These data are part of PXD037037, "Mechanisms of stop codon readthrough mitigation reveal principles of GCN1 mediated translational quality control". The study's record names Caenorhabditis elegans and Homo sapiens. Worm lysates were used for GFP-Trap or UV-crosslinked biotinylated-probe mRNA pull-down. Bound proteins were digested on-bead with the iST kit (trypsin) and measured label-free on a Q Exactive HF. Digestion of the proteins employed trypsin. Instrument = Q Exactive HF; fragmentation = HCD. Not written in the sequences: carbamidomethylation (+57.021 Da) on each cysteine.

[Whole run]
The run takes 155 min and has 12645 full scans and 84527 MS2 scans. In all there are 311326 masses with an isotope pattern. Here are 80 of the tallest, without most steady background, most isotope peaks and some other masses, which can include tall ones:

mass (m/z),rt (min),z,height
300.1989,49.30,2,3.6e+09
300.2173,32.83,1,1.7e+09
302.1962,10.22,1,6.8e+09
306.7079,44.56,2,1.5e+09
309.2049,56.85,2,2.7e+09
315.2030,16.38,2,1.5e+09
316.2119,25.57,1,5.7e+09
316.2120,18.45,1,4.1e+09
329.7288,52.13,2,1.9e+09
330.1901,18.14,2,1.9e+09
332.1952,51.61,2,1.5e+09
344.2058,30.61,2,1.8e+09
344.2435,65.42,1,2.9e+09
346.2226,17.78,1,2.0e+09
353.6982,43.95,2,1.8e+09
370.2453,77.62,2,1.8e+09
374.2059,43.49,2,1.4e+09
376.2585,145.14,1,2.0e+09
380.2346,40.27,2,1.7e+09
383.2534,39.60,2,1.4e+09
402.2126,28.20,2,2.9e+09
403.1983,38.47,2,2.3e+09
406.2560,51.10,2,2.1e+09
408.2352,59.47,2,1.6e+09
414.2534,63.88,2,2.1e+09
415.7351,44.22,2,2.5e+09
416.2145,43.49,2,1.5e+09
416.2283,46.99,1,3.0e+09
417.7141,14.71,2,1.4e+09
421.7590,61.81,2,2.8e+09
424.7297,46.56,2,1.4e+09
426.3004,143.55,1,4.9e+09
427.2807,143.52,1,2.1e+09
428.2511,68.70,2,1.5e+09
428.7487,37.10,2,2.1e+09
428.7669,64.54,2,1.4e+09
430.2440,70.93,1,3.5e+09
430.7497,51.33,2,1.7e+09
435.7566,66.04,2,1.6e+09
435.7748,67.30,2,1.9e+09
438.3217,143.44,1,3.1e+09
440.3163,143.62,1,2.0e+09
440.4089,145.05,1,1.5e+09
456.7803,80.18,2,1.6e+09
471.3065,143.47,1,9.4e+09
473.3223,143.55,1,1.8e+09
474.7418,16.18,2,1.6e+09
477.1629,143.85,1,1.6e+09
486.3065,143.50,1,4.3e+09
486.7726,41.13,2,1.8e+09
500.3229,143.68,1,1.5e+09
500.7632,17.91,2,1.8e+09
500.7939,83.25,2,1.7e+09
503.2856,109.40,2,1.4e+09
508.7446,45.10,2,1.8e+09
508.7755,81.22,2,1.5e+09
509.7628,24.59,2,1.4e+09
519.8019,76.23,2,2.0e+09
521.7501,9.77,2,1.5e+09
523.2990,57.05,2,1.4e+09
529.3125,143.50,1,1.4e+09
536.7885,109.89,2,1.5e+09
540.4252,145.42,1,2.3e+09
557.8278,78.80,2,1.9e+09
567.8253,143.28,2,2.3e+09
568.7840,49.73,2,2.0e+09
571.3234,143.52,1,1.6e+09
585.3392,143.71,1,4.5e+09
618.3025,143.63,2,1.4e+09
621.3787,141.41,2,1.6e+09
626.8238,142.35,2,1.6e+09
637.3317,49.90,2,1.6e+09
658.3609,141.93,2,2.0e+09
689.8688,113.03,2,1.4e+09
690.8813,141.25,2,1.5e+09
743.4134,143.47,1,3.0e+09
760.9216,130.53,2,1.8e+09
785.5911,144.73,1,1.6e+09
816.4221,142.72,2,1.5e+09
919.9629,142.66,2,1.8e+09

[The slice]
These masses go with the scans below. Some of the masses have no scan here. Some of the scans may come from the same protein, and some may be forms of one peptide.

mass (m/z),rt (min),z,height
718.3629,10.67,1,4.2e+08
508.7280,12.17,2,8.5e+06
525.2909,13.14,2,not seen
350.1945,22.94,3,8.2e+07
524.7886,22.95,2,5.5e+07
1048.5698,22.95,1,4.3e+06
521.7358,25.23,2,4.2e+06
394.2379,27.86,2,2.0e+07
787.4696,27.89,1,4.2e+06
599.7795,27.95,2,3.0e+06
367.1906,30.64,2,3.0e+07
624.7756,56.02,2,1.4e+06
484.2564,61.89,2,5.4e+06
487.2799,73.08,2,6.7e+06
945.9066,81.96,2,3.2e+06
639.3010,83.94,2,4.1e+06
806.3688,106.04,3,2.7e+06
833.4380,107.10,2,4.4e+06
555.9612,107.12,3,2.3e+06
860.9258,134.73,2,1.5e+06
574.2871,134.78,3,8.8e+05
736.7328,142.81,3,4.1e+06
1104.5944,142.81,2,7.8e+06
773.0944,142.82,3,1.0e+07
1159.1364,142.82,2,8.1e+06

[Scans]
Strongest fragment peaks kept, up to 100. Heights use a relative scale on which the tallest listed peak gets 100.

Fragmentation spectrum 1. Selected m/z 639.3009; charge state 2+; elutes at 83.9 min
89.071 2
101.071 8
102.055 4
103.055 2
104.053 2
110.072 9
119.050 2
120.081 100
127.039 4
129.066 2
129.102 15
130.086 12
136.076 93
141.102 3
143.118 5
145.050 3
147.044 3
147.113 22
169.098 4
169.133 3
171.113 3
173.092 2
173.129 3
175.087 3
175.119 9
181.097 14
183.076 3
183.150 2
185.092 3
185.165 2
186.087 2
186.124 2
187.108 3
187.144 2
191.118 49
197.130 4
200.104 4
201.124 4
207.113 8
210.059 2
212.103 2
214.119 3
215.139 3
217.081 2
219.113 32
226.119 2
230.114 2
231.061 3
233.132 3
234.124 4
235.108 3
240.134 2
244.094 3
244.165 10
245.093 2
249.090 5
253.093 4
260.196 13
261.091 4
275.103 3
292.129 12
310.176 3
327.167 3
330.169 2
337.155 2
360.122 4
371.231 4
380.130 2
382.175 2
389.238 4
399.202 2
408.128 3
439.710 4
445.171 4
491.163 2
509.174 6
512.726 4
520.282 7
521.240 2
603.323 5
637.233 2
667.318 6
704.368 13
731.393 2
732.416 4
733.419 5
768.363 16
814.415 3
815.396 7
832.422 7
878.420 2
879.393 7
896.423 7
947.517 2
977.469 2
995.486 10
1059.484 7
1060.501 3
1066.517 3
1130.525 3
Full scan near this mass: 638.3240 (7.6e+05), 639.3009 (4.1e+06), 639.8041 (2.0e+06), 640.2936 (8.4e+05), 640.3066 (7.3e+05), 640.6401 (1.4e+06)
Putative IDs:
- FAYQTM[+15.9949]MEIK [fairly high]
From: ATP-dependent RNA helicase glh-1 (glh-1, P34689)
Assignments: 101.071 imm Q, 102.055 imm E, 104.053 imm M, 120.081 imm F, 129.102 y1-H2O, 130.086 y1-NH3, 136.076 imm Y, 147.113 y1, 191.118 a2, 207.113 internal-AY-CO, 212.103 internal-QT-H2O, 219.113 b2, 230.114 internal-QT, 235.108 internal-AY, 249.090 internal-TM[+15.9949], 260.196 y2, 261.091 internal-ME, 292.129 internal-YQ, 371.231 y3-H2O, 380.130 internal-TM[+15.9949]M, 382.175 b3, 389.238 y3, 408.128 internal-M[+15.9949]ME, 439.710 y7-H2O++, 509.174 internal-TM[+15.9949]ME, 520.282 y4, 521.240 y8-H2O++, 667.318 y5, 704.368 y6-CH4SO, 768.363 y6, 832.422 y7-CH4SO, 878.420 y7-H2O, 879.393 y7-NH3, 896.423 y7, 995.486 y8-CH4SO, 1059.484 y8, 1066.517 y9-CH4SO, 1130.525 y9

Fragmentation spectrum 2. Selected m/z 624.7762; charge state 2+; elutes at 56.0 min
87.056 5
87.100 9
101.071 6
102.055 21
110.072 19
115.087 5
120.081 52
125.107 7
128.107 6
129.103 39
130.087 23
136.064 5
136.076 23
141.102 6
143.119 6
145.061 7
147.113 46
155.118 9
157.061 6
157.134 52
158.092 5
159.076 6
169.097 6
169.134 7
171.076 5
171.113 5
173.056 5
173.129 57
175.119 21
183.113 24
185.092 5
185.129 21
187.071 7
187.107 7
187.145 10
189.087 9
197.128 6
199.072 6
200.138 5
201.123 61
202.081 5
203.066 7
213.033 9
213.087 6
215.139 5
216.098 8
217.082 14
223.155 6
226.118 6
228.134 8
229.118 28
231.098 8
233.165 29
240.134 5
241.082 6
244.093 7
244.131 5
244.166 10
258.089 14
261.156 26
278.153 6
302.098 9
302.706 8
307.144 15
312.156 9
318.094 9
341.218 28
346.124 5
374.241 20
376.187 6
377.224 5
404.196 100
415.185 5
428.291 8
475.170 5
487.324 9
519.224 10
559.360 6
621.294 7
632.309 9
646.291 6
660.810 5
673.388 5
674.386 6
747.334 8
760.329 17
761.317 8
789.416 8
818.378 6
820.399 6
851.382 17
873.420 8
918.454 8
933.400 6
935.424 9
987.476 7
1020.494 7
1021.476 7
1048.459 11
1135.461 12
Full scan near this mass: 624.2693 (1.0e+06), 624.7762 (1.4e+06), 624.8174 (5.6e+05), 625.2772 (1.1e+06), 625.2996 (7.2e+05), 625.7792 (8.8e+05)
Putative IDs:
- LSDDADLDPCK [high]
From: Transmembrane matrix receptor MUP-4 (mup-4, Q21281)
Assignments: 129.103 y1-H2O, 130.087 y1-NH3, 147.113 y1, 173.129 a2, 183.113 b2-H2O, 201.123 b2, 302.098 internal-DDA, 307.144 y2, 318.094 internal-SDD, 404.196 y3, 415.185 internal-DADL, 519.224 y4, 632.309 y5, 747.334 y6, 818.378 y7, 933.400 y8, 1135.461 y10

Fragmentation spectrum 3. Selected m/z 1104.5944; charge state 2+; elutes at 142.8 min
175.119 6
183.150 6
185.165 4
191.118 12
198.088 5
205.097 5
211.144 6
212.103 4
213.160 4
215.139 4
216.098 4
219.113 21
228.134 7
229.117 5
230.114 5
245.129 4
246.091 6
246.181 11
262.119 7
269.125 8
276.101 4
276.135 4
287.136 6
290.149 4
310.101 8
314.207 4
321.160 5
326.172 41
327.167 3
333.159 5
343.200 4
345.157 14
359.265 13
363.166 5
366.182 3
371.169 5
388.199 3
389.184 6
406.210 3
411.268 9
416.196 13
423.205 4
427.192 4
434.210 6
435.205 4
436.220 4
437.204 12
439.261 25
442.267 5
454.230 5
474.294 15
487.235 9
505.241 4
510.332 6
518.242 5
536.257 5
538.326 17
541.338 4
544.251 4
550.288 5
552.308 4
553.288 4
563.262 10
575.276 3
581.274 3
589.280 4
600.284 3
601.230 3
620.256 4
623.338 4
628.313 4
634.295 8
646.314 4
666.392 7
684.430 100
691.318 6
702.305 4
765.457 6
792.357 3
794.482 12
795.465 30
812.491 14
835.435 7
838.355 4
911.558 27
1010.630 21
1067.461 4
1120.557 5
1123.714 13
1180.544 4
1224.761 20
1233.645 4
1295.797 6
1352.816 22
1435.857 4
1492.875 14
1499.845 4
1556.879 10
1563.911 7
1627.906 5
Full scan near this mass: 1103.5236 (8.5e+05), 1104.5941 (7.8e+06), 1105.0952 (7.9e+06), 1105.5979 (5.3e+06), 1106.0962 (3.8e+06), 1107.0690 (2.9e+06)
Putative IDs:
- FAFGGTAGM[+15.9949]GATLVVQPLDLVK [high]
From: Mitochondrial 2-oxoglutarate/malate carrier protein (misc-1, P90992)
Assignments: 183.150 internal-PL-CO, 185.165 internal-LV-CO, 191.118 a2, 198.088 internal-GGT-H2O, 205.097 internal-FG, 211.144 internal-PL, 212.103 internal-GTA-H2O, 213.160 internal-LV, 215.139 internal-TL, 216.098 internal-GGT, 219.113 b2, 228.134 internal-VQ, 229.117 internal-LD, 230.114 internal-GTA, 246.181 y2, 262.119 internal-FGG, 276.101 internal-AGM[+15.9949], 276.135 internal-AFG, 287.136 internal-GGTA, 314.207 internal-TLV, 326.172 internal-PLD, 333.159 internal-AFGG, 343.200 internal-GATL, 359.265 y3, 363.166 internal-FGGT, 366.182 b3, 423.205 b4, 454.230 internal-QPLD, 474.294 y4, 538.326 internal-PLDLV, 563.262 b6-H2O, 581.274 b6, 634.295 b7-H2O, 684.430 y6, 691.318 b8-H2O, 794.482 y7-H2O, 795.465 y7-NH3, 812.491 y7, 838.355 b9-H2O, 911.558 y8, 1010.630 y9, 1067.461 b12-H2O, 1123.714 y10, 1180.544 b13-H2O, 1224.761 y11, 1295.797 y12, 1352.816 y13, 1435.857 y14-CH4SO, 1492.875 y15-CH4SO, 1499.845 y14, 1556.879 y15, 1563.911 y16-CH4SO, 1627.906 y16

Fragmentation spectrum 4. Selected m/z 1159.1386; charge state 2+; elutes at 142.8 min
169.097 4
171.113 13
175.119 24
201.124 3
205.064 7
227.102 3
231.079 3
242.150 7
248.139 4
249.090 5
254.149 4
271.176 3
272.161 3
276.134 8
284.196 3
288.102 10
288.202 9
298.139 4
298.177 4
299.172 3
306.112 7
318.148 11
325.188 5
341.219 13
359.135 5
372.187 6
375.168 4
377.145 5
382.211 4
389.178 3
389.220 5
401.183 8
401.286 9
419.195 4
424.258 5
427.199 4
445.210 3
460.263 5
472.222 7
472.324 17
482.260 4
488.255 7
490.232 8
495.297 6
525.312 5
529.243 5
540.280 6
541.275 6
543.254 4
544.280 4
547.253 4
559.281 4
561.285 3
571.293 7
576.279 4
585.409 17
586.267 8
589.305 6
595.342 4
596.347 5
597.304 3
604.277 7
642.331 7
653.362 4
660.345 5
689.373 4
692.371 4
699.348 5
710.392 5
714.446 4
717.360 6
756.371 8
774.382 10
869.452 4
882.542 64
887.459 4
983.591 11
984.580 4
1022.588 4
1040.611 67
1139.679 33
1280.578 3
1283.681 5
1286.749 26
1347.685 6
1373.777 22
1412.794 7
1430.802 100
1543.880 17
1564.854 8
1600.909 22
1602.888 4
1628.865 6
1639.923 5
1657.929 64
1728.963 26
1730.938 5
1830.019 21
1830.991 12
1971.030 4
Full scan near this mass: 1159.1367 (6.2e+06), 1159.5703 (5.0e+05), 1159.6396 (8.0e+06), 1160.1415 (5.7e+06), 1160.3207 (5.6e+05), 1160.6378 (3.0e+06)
Putative IDs:
- AVLGM[+15.9949]TAGGIGSFVGTPAEIALIR [high]
From: Mitochondrial 2-oxoglutarate/malate carrier protein (misc-1, P90992)
Assignments: 169.097 internal-PA, 171.113 b2, 175.119 y1, 205.064 internal-GM[+15.9949], 231.079 internal-M[+15.9949]T-H2O, 249.090 internal-M[+15.9949]T, 271.176 y2-NH3, 284.196 b3, 288.102 internal-GM[+15.9949]T-H2O, 288.202 y2, 298.139 internal-PAE, 299.172 internal-AGGI, 306.112 internal-GM[+15.9949]T, 318.148 internal-LGM[+15.9949], 341.219 b4, 401.286 y3, 419.195 internal-LGM[+15.9949]T, 424.258 b5-CH4SO, 472.324 y4, 482.260 internal-PAEIA, 488.255 b5, 571.293 b6-H2O, 585.409 y5, 589.305 b6, 595.342 internal-PAEIAL, 642.331 b7-H2O, 653.362 b8-CH4SO, 660.345 b7, 699.348 b8-H2O, 714.446 y6, 717.360 b8, 756.371 b9-H2O, 774.382 b9, 869.452 b10-H2O, 882.542 y8, 887.459 b10, 983.591 y9, 1040.611 y10, 1139.679 y11, 1286.749 y12, 1373.777 y13, 1412.794 y14-H2O, 1430.802 y14, 1543.880 y15, 1600.909 y16, 1639.923 y17-H2O, 1657.929 y17, 1728.963 y18, 1830.019 y19

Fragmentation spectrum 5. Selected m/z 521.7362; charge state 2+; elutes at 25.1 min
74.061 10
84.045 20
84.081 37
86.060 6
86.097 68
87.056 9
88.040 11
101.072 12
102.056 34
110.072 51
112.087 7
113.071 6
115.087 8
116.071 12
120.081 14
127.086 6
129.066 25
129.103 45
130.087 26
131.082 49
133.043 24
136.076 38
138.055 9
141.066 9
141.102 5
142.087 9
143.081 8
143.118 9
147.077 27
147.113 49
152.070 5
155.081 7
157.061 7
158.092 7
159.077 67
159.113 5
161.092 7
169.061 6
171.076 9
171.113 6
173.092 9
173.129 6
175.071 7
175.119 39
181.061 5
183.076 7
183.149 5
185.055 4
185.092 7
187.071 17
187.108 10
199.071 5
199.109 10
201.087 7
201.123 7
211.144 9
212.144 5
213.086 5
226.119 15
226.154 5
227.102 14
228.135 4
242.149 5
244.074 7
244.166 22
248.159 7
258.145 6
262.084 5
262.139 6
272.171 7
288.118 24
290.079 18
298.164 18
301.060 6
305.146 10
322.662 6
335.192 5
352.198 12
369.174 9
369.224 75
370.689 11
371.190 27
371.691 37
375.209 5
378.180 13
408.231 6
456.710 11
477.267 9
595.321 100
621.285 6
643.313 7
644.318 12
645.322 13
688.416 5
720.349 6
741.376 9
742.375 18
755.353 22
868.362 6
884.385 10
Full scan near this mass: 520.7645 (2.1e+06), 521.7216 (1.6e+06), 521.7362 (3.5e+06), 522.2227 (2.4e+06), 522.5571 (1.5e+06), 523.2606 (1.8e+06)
Putative IDs:
- SAECPEPPR [high]
From: ATP-dependent RNA helicase glh-1 (glh-1, P34689) (or a close relative)
Assignments: 84.045 imm E-H2O, 102.056 imm E, 112.087 imm R-NH3, 131.082 a2, 133.043 imm C(cam), 141.066 b2-H2O, 158.092 y1-NH3, 159.077 b2, 175.119 y1, 272.171 y2, 288.118 b3, 298.164 y5++, 352.198 y3-NH3, 369.174 y6-H2O++, 369.224 y3, 378.180 y6++, 595.321 y5, 755.353 y6, 884.385 y7

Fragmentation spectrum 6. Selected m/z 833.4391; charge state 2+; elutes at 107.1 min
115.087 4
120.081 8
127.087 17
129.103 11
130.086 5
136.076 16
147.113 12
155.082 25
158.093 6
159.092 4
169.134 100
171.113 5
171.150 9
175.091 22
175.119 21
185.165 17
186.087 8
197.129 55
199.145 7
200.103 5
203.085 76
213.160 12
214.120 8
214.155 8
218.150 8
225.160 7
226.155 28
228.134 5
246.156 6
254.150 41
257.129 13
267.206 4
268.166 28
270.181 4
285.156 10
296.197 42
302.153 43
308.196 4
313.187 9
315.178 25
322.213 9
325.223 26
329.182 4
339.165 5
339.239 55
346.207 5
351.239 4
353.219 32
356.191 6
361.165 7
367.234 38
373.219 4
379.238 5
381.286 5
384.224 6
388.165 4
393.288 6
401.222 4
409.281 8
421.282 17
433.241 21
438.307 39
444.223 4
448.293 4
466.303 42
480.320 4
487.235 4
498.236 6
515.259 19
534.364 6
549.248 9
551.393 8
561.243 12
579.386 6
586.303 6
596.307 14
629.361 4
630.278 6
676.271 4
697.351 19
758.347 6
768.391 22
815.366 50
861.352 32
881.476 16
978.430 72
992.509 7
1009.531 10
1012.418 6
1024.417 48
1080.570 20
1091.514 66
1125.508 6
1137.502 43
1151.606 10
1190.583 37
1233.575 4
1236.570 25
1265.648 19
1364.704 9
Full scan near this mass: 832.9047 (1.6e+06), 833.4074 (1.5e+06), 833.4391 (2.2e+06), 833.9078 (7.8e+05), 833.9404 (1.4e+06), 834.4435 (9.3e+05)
Putative IDs:
- AMVVNAAQLATYSQAK [high]
From: Mitochondrial 2-oxoglutarate/malate carrier protein (misc-1, P90992)
Assignments: 129.103 y1-H2O, 130.086 y1-NH3, 136.076 imm Y, 147.113 y1, 175.091 a2, 203.085 b2, 218.150 y2, 285.156 internal-VNA, 302.153 b3, 313.187 internal-VVN, 329.182 y3-NH3, 346.207 y3, 356.191 internal-VNAA, 384.224 internal-VVNA, 401.222 b4, 433.241 y4, 498.236 b5-NH3, 515.259 b5, 586.303 b6, 596.307 y5, 697.351 y6, 768.391 y7, 881.476 y8, 992.509 y9-NH3, 1009.531 y9, 1080.570 y10, 1151.606 y11, 1265.648 y12, 1364.704 y13

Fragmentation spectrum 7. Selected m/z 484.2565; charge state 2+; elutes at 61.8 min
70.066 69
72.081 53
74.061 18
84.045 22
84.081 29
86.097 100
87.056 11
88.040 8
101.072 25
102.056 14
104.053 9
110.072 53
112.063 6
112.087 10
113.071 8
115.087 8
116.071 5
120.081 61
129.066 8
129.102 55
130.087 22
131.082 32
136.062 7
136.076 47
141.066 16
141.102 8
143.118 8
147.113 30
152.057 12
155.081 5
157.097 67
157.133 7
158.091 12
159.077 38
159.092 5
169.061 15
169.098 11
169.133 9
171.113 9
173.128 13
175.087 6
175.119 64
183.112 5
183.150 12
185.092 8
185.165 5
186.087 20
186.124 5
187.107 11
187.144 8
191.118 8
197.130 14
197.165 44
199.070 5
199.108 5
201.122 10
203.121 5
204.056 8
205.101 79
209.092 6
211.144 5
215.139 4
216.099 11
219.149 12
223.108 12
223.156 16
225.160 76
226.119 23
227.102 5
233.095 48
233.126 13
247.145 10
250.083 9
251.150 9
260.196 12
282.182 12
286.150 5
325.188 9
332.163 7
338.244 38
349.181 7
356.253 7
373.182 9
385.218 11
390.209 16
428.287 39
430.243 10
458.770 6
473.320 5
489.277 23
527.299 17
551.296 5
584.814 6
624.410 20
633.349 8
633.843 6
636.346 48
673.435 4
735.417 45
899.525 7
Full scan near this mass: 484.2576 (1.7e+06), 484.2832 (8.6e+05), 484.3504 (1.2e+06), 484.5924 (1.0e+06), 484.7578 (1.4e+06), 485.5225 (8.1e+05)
Putative IDs:
- TMVFVSQR [high]
From: ATP-dependent RNA helicase glh-1 (glh-1, P34689)
Assignments: 72.081 imm V, 74.061 a1, 84.045 imm Q-NH3, 101.072 imm Q, 104.053 imm M, 112.087 imm R-NH3, 120.081 imm F, 158.091 y1-NH3, 175.119 y1, 205.101 a2, 233.095 b2, 286.150 y2-NH3, 332.163 b3, 373.182 y3-NH3, 390.209 y3, 489.277 y4, 636.346 y5, 735.417 y6

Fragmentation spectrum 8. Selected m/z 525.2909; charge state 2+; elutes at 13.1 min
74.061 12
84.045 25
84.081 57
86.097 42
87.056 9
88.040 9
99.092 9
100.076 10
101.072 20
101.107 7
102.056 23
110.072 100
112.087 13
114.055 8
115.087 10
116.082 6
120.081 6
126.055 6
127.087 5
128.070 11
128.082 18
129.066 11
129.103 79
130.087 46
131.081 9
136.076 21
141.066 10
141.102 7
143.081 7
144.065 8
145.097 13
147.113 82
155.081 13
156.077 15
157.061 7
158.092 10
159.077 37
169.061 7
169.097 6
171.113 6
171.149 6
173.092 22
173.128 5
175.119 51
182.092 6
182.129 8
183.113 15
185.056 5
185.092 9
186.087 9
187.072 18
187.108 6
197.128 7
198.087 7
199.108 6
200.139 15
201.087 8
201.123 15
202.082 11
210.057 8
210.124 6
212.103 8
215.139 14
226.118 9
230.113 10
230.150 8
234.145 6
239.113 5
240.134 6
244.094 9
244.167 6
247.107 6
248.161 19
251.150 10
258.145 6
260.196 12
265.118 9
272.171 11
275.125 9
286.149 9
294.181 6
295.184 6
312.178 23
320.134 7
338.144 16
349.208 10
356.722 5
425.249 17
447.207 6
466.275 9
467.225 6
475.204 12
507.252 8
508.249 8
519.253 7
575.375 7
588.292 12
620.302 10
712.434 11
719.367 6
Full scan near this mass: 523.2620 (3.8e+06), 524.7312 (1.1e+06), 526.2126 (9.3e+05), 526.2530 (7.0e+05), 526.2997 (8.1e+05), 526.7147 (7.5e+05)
Putative IDs:
- AEHHLLTTK [high]
From: Uridine kinase (CELE_F19B6.1, H2L2A8)
Assignments: 74.061 imm T, 84.045 imm E-H2O, 84.081 imm K-NH3, 86.097 imm L/I, 101.107 imm K, 102.056 imm E, 110.072 imm H, 129.103 y1-H2O, 130.087 y1-NH3, 147.113 y1, 173.092 a2, 201.087 b2, 230.150 y2-H2O, 248.161 y2, 320.134 b3-H2O, 338.144 b3, 349.208 y3, 356.722 y6++, 425.249 y7++, 447.207 a4, 475.204 b4, 575.375 y5, 588.292 b5, 712.434 y6

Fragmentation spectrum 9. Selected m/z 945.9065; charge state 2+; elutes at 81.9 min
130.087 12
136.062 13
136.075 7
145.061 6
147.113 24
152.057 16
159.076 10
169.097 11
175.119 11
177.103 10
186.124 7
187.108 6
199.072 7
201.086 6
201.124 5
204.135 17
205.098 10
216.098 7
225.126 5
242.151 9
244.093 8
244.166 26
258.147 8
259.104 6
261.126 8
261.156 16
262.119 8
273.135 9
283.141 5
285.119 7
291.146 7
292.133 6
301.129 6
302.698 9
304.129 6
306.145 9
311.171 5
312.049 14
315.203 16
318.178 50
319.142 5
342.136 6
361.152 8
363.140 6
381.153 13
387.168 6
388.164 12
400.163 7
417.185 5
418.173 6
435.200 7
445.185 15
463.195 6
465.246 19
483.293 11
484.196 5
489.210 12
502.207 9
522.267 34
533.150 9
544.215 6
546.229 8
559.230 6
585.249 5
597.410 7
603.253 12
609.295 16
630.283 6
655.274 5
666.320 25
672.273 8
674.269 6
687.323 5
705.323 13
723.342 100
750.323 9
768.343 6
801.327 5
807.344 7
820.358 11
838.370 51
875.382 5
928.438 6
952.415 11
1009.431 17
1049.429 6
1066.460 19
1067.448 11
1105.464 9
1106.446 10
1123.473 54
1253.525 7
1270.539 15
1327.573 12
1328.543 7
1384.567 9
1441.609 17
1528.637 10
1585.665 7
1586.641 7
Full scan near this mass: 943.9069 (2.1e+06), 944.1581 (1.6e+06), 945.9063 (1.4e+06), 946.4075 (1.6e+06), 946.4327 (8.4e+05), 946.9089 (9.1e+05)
Putative IDs:
- TGFGSGGGFGGGNN[+0.9840]GGSGFGGGK [fairly high]
From: ATP-dependent RNA helicase glh-1 (glh-1, P34689)
Assignments: 130.087 y1-NH3, 145.061 internal-GS, 147.113 y1, 159.076 b2, 177.103 internal-GF-CO, 186.124 y2-H2O, 187.108 y2-NH3, 204.135 y2, 205.098 internal-GF, 259.104 internal-GSGG, 261.156 y3, 262.119 internal-GFG, 306.145 b3, 318.178 y4, 319.142 internal-GGGF, 465.246 y5, 489.210 b6-H2O, 522.267 y6, 546.229 b7-H2O, 603.253 b8-H2O, 609.295 y7, 655.274 y16-H2O++, 666.320 y8, 705.323 y9-H2O, 723.342 y9, 750.323 b9-H2O, 807.344 b10-H2O, 820.358 y10-H2O, 838.370 y10, 952.415 y11, 1009.431 y12, 1049.429 y13-NH3, 1066.460 y13, 1105.464 y14-H2O, 1106.446 y14-NH3, 1123.473 y14, 1253.525 y15-NH3, 1270.539 y15, 1327.573 y16, 1441.609 y18, 1528.637 y19, 1585.665 y20

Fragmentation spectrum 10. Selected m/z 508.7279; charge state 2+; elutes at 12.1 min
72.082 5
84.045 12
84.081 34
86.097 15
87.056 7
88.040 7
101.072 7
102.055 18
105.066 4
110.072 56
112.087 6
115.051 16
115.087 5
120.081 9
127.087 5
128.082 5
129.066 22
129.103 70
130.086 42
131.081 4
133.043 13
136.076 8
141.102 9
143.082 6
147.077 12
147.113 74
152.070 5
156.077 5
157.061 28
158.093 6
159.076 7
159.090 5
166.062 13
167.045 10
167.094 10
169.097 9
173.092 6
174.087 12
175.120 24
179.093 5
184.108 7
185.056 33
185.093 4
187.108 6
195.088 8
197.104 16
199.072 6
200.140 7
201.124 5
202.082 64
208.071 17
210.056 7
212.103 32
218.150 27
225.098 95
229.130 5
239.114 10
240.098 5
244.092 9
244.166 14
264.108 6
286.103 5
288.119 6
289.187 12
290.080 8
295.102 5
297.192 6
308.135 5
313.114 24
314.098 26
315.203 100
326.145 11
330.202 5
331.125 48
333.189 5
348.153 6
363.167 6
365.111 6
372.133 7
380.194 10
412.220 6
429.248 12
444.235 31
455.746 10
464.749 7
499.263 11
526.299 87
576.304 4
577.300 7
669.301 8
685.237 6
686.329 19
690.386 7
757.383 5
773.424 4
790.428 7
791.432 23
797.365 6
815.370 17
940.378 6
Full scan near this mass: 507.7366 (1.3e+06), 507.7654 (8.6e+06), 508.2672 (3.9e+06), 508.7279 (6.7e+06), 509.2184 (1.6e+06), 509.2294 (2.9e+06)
Putative IDs:
- SNECPNPAK [high]
From: ATP-dependent RNA helicase glh-1 (glh-1, P34689) (or a close relative)
Assignments: 84.045 imm E-H2O, 84.081 imm K-NH3, 87.056 imm N, 102.055 imm E, 129.103 y1-H2O, 130.086 y1-NH3, 133.043 imm C(cam), 147.113 y1, 174.087 a2, 185.056 b2-NH3, 200.140 y2-H2O, 201.124 y2-NH3, 202.082 b2, 218.150 y2, 297.192 y3-H2O, 313.114 b3-H2O, 314.098 b3-NH3, 315.203 y3, 331.125 b3, 372.133 internal-CPN, 380.194 internal-PNPA, 412.220 y4-NH3, 429.248 y4, 526.299 y5, 669.301 y6-NH3, 686.329 y6, 797.365 y7-H2O, 815.370 y7

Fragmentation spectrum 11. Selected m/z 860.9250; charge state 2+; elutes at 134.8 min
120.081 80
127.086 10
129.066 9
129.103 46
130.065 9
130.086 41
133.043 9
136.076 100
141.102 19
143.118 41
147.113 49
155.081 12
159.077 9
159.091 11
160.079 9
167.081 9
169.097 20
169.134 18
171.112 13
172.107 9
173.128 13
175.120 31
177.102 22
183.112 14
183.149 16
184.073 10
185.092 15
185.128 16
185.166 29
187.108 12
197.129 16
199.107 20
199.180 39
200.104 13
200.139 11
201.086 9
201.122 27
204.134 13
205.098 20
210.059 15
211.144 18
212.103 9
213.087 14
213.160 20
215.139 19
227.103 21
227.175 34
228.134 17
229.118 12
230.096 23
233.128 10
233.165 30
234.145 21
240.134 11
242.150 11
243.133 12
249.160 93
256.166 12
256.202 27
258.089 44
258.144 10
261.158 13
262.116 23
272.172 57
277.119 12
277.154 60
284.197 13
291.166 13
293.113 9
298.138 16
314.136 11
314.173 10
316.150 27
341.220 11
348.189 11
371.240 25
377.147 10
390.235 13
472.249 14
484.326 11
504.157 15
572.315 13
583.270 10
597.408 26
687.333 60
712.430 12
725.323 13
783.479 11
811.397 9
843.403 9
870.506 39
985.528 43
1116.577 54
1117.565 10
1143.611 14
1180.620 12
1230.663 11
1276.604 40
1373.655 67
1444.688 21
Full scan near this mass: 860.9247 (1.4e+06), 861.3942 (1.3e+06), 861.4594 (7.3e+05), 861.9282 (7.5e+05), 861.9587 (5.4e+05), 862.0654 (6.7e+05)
Putative IDs:
- YIAPCMDSADLIVPR [high]
From: Uridine kinase (CELE_F19B6.1, H2L2A8)
Assignments: 133.043 imm C(cam), 136.076 imm Y, 175.120 y1, 249.160 a2, 272.172 y2, 277.154 b2, 348.189 b3, 371.240 y3, 484.326 y4, 504.157 internal-PCMD, 597.408 y5, 687.333 y12++, 712.430 y6, 783.479 y7, 870.506 y8, 985.528 y9, 1116.577 y10, 1276.604 y11, 1373.655 y12, 1444.688 y13

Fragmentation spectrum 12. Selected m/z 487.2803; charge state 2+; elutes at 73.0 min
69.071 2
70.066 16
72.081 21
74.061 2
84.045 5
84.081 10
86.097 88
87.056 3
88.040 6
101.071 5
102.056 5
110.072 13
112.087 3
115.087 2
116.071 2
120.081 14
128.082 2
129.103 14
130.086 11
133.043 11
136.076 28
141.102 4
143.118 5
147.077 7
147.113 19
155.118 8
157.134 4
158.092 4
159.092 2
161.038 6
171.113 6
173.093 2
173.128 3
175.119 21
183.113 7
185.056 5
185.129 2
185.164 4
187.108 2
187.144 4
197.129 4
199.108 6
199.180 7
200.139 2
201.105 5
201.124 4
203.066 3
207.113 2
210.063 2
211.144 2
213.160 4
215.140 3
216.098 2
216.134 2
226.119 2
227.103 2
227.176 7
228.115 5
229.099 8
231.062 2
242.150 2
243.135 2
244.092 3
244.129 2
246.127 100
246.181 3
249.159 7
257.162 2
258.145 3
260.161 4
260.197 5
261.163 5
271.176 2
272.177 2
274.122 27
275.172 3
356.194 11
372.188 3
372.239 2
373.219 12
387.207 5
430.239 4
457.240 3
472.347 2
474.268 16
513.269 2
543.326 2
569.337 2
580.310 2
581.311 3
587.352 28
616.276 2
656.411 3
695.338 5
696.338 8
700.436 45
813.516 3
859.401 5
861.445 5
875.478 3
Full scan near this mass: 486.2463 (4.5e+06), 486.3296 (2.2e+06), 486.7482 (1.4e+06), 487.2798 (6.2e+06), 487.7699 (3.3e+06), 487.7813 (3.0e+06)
Putative IDs:
- CIILTPTR [high]
From: ATP-dependent RNA helicase glh-1 (glh-1, P34689) (or a close relative)
Assignments: 70.066 imm P, 74.061 imm T, 86.097 imm L/I, 112.087 imm R-NH3, 133.043 a1, 158.092 y1-NH3, 171.113 internal-TP-CO, 175.119 y1, 187.144 internal-LT-CO, 197.129 internal-LT-H2O, 199.108 internal-TP, 199.180 internal-II-CO, 215.140 internal-LT, 227.176 internal-II, 246.127 a2, 274.122 b2, 356.194 y3-NH3, 373.219 y3, 387.207 b3, 457.240 y4-NH3, 474.268 y4, 569.337 y5-H2O, 587.352 y5, 700.436 y6, 813.516 y7

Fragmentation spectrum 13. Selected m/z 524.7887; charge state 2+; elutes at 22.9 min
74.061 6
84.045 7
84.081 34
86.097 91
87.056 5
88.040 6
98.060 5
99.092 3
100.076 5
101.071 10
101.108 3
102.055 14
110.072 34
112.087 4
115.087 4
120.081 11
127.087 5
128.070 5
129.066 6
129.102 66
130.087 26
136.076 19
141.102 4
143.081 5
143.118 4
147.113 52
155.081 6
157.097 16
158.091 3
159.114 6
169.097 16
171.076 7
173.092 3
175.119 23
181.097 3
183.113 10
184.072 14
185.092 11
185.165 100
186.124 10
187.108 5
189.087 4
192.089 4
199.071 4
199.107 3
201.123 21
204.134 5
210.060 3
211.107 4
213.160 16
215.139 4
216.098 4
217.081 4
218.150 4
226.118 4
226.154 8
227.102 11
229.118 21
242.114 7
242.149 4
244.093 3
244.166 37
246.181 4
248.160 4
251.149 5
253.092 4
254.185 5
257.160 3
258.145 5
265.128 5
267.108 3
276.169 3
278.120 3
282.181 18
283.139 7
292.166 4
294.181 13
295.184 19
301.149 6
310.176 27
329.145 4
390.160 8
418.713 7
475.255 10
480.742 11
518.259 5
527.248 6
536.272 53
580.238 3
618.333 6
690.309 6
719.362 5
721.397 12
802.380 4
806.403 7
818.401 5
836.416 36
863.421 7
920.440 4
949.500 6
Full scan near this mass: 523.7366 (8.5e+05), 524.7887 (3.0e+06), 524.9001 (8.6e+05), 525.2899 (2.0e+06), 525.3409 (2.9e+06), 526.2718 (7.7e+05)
Putative IDs:
- VIDGKPEYK [high]
From: Mitochondrial 2-oxoglutarate/malate carrier protein (misc-1, P90992)
Assignments: 84.045 imm E-H2O, 84.081 imm K-NH3, 86.097 imm L/I, 88.040 imm D, 101.108 imm K, 102.055 imm E, 129.102 y1-H2O, 130.087 y1-NH3, 136.076 imm Y, 147.113 y1, 185.165 a2, 213.160 b2, 292.166 y2-H2O, 301.149 internal-DGK, 310.176 y2, 418.713 y7++, 475.255 y8++, 518.259 y4-H2O, 536.272 y4, 818.401 y7-H2O, 836.416 y7, 949.500 y8

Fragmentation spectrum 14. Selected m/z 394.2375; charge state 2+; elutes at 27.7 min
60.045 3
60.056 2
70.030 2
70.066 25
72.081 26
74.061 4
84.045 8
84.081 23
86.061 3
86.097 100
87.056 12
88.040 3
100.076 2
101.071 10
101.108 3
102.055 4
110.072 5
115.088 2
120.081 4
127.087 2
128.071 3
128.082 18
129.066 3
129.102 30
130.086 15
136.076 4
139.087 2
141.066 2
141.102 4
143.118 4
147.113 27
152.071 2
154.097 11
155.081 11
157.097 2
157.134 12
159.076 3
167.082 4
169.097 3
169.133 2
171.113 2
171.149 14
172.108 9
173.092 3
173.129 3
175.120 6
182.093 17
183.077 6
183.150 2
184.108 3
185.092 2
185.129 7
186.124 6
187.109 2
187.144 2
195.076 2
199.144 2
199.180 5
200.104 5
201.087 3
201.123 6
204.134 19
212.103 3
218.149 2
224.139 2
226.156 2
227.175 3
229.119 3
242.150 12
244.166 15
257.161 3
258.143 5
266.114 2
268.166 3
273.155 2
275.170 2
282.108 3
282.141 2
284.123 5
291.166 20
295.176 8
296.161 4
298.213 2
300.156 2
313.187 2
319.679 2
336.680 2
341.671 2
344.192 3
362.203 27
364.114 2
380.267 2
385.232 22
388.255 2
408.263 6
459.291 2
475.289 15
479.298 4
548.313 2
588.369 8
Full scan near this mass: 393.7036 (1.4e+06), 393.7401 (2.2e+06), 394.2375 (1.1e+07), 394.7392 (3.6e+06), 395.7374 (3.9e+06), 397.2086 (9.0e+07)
Putative IDs:
- QALLASGK [high]
From: Mitochondrial 2-oxoglutarate/malate carrier protein (misc-1, P90992)
Assignments: 60.045 imm S, 84.045 imm Q-NH3, 84.081 imm K-NH3, 86.097 imm L/I, 101.071 a1, 101.108 imm K, 129.102 y1-H2O, 130.086 y1-NH3, 141.066 internal-AS-H2O, 147.113 y1, 157.134 internal-AL-CO, 159.076 internal-AS, 172.108 a2, 173.092 y4-NH3++, 182.093 b2-H2O, 183.077 b2-NH3, 185.129 internal-AL, 186.124 y2-H2O, 187.109 y2-NH3, 199.180 internal-LL-CO, 200.104 b2, 204.134 y2, 227.175 internal-LL, 273.155 y3-H2O, 291.166 y3, 295.176 b3-H2O, 296.161 b3-NH3, 298.213 internal-ALL, 313.187 b3, 344.192 y4-H2O, 362.203 y4, 385.232 parent-H2O++, 408.263 b4-H2O, 475.289 y5, 479.298 b5-H2O, 588.369 y6

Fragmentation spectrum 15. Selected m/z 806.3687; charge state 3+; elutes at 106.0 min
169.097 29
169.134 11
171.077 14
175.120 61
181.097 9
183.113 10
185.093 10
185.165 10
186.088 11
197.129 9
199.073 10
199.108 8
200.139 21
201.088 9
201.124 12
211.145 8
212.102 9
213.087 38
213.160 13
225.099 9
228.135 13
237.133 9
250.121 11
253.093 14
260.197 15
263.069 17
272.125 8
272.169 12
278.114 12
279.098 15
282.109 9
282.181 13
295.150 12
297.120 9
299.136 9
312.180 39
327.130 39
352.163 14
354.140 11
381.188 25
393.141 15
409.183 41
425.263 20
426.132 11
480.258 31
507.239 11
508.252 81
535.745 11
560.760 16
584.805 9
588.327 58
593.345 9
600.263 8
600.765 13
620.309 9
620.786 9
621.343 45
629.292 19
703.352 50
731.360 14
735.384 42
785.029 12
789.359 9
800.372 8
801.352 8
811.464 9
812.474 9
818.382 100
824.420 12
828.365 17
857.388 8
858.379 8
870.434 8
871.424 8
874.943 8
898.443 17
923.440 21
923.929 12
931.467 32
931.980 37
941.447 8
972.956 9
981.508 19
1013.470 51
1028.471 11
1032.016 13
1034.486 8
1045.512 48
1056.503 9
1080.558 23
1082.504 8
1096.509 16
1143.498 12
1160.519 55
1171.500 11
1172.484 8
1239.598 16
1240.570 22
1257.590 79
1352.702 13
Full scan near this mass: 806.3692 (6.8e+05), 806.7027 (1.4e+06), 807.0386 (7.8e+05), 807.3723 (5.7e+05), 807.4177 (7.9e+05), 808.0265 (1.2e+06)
Putative IDs:
- GVDHVINYDM[+15.9949]PDNIDDYIHR [high]
From: ATP-dependent RNA helicase glh-1 (glh-1, P34689) (or a close relative)
Assignments: 175.120 y1, 185.093 internal-PD-CO, 185.165 internal-VI-CO, 200.139 internal-IN-CO, 213.087 internal-PD, 213.160 internal-VI, 225.099 internal-DH-CO, 228.135 internal-IN, 250.121 internal-NY-CO, 253.093 internal-DH, 263.069 internal-DM[+15.9949], 272.125 b3, 278.114 internal-NY, 279.098 internal-YD, 295.150 y2-NH3, 312.180 y2, 327.130 internal-PDN, 352.163 internal-VDH, 381.188 a4, 393.141 internal-NYD, 409.183 b4, 425.263 y3, 426.132 internal-YDM[+15.9949], 480.258 a5, 507.239 b9++, 508.252 b5, 588.327 y4, 593.345 a6, 620.786 y10-NH3++, 621.343 b6, 629.292 b11++, 703.352 y5, 735.384 b7, 800.372 b14++, 801.352 y6-NH3, 818.382 y6, 898.443 b8, 931.467 y7, 1013.470 b9, 1028.471 y8-NH3, 1045.512 y8, 1096.509 b10-CH4SO, 1143.498 b10-NH3, 1160.519 b10, 1240.570 y10-NH3, 1257.590 y10

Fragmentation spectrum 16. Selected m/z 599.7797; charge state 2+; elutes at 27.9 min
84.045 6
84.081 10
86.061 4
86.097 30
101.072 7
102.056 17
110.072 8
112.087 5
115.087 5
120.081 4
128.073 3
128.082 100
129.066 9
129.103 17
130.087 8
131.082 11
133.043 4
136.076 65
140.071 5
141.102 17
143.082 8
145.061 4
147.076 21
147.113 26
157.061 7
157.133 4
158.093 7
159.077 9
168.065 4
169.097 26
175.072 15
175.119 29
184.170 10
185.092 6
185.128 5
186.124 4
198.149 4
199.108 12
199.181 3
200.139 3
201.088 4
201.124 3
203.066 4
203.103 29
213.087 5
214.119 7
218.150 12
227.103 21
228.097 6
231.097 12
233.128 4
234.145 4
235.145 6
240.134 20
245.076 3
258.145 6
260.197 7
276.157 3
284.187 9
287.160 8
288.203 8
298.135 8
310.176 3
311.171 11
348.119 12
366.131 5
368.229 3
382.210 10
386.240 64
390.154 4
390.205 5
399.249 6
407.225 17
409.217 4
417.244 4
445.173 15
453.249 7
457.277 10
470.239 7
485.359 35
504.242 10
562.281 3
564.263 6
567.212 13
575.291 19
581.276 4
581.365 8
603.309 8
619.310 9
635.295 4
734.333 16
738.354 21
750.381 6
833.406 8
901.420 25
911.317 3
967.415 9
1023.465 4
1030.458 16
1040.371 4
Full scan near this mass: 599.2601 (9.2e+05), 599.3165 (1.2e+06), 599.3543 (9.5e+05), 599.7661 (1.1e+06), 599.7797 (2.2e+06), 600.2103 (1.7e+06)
Putative IDs:
- APEYYGQQSR [high]
From: Transmembrane matrix receptor MUP-4 (mup-4, Q21281)
Assignments: 84.045 imm E-H2O, 101.072 imm Q, 102.056 imm E, 112.087 imm R-NH3, 136.076 imm Y, 141.102 a2, 158.093 y1-NH3, 169.097 b2, 175.119 y1, 390.205 y3, 564.263 y9++, 575.291 y5, 738.354 y6, 901.420 y7, 1030.458 y8

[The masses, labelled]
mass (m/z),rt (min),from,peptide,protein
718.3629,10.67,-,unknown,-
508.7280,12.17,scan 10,SNECPNPAK,glh-1 (or a close relative)
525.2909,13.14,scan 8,AEHHLLTTK,Uridine kinase (H2L2A8)
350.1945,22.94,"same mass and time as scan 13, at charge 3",VIDGKPEYK,misc-1
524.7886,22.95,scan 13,VIDGKPEYK,misc-1
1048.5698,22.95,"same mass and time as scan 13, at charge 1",VIDGKPEYK,misc-1
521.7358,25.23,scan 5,SAECPEPPR,glh-1 (or a close relative)
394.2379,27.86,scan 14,QALLASGK,misc-1
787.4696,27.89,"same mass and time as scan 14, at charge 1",QALLASGK,misc-1
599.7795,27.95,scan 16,APEYYGQQSR,mup-4
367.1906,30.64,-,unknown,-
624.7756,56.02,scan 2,LSDDADLDPCK,mup-4
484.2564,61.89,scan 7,TMVFVSQR,glh-1
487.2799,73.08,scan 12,CIILTPTR,glh-1 (or a close relative)
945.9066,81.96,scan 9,TGFGSGGGFGGGNN[+0.9840]GGSGFGGGK,glh-1
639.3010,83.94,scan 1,FAYQTM[+15.9949]MEIK,glh-1
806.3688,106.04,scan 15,GVDHVINYDM[+15.9949]PDNIDDYIHR,glh-1 (or a close relative)
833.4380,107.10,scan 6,AMVVNAAQLATYSQAK,misc-1
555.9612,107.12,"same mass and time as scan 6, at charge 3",AMVVNAAQLATYSQAK,misc-1
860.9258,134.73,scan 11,YIAPCMDSADLIVPR,Uridine kinase (H2L2A8)
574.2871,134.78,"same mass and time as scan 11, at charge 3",YIAPCMDSADLIVPR,Uridine kinase (H2L2A8)
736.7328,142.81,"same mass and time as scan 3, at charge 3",FAFGGTAGM[+15.9949]GATLVVQPLDLVK,misc-1
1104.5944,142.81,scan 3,FAFGGTAGM[+15.9949]GATLVVQPLDLVK,misc-1
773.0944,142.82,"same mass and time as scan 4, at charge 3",AVLGM[+15.9949]TAGGIGSFVGTPAEIALIR,misc-1
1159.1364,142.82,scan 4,AVLGM[+15.9949]TAGGIGSFVGTPAEIALIR,misc-1

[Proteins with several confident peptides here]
- Scans 1, 5, 7, 9, 10, 12 and 15: 7 peptides of ATP-dependent RNA helicase glh-1 (glh-1, P34689). These scans cover residues 16-38, 254-262, 274-282, 421-428, 441-450, 609-616 and 674-693 of its 763 residues. 4 of the peptides could also come from a close relative.
- Scans 2 and 16: 2 peptides of Transmembrane matrix receptor MUP-4 (mup-4, Q21281). These scans cover residues 227-236 and 1439-1449 of its 2104 residues.
- Scans 3, 4, 6, 13 and 14: 5 peptides of Mitochondrial 2-oxoglutarate/malate carrier protein (misc-1, P90992). These scans cover residues 13-34, 109-132, 177-200 and 238-246 of its 306 residues.
- Scans 8 and 11: 2 peptides of Uridine kinase (CELE_F19B6.1, H2L2A8). These scans cover residues 86-94 and 287-301 of its 569 residues.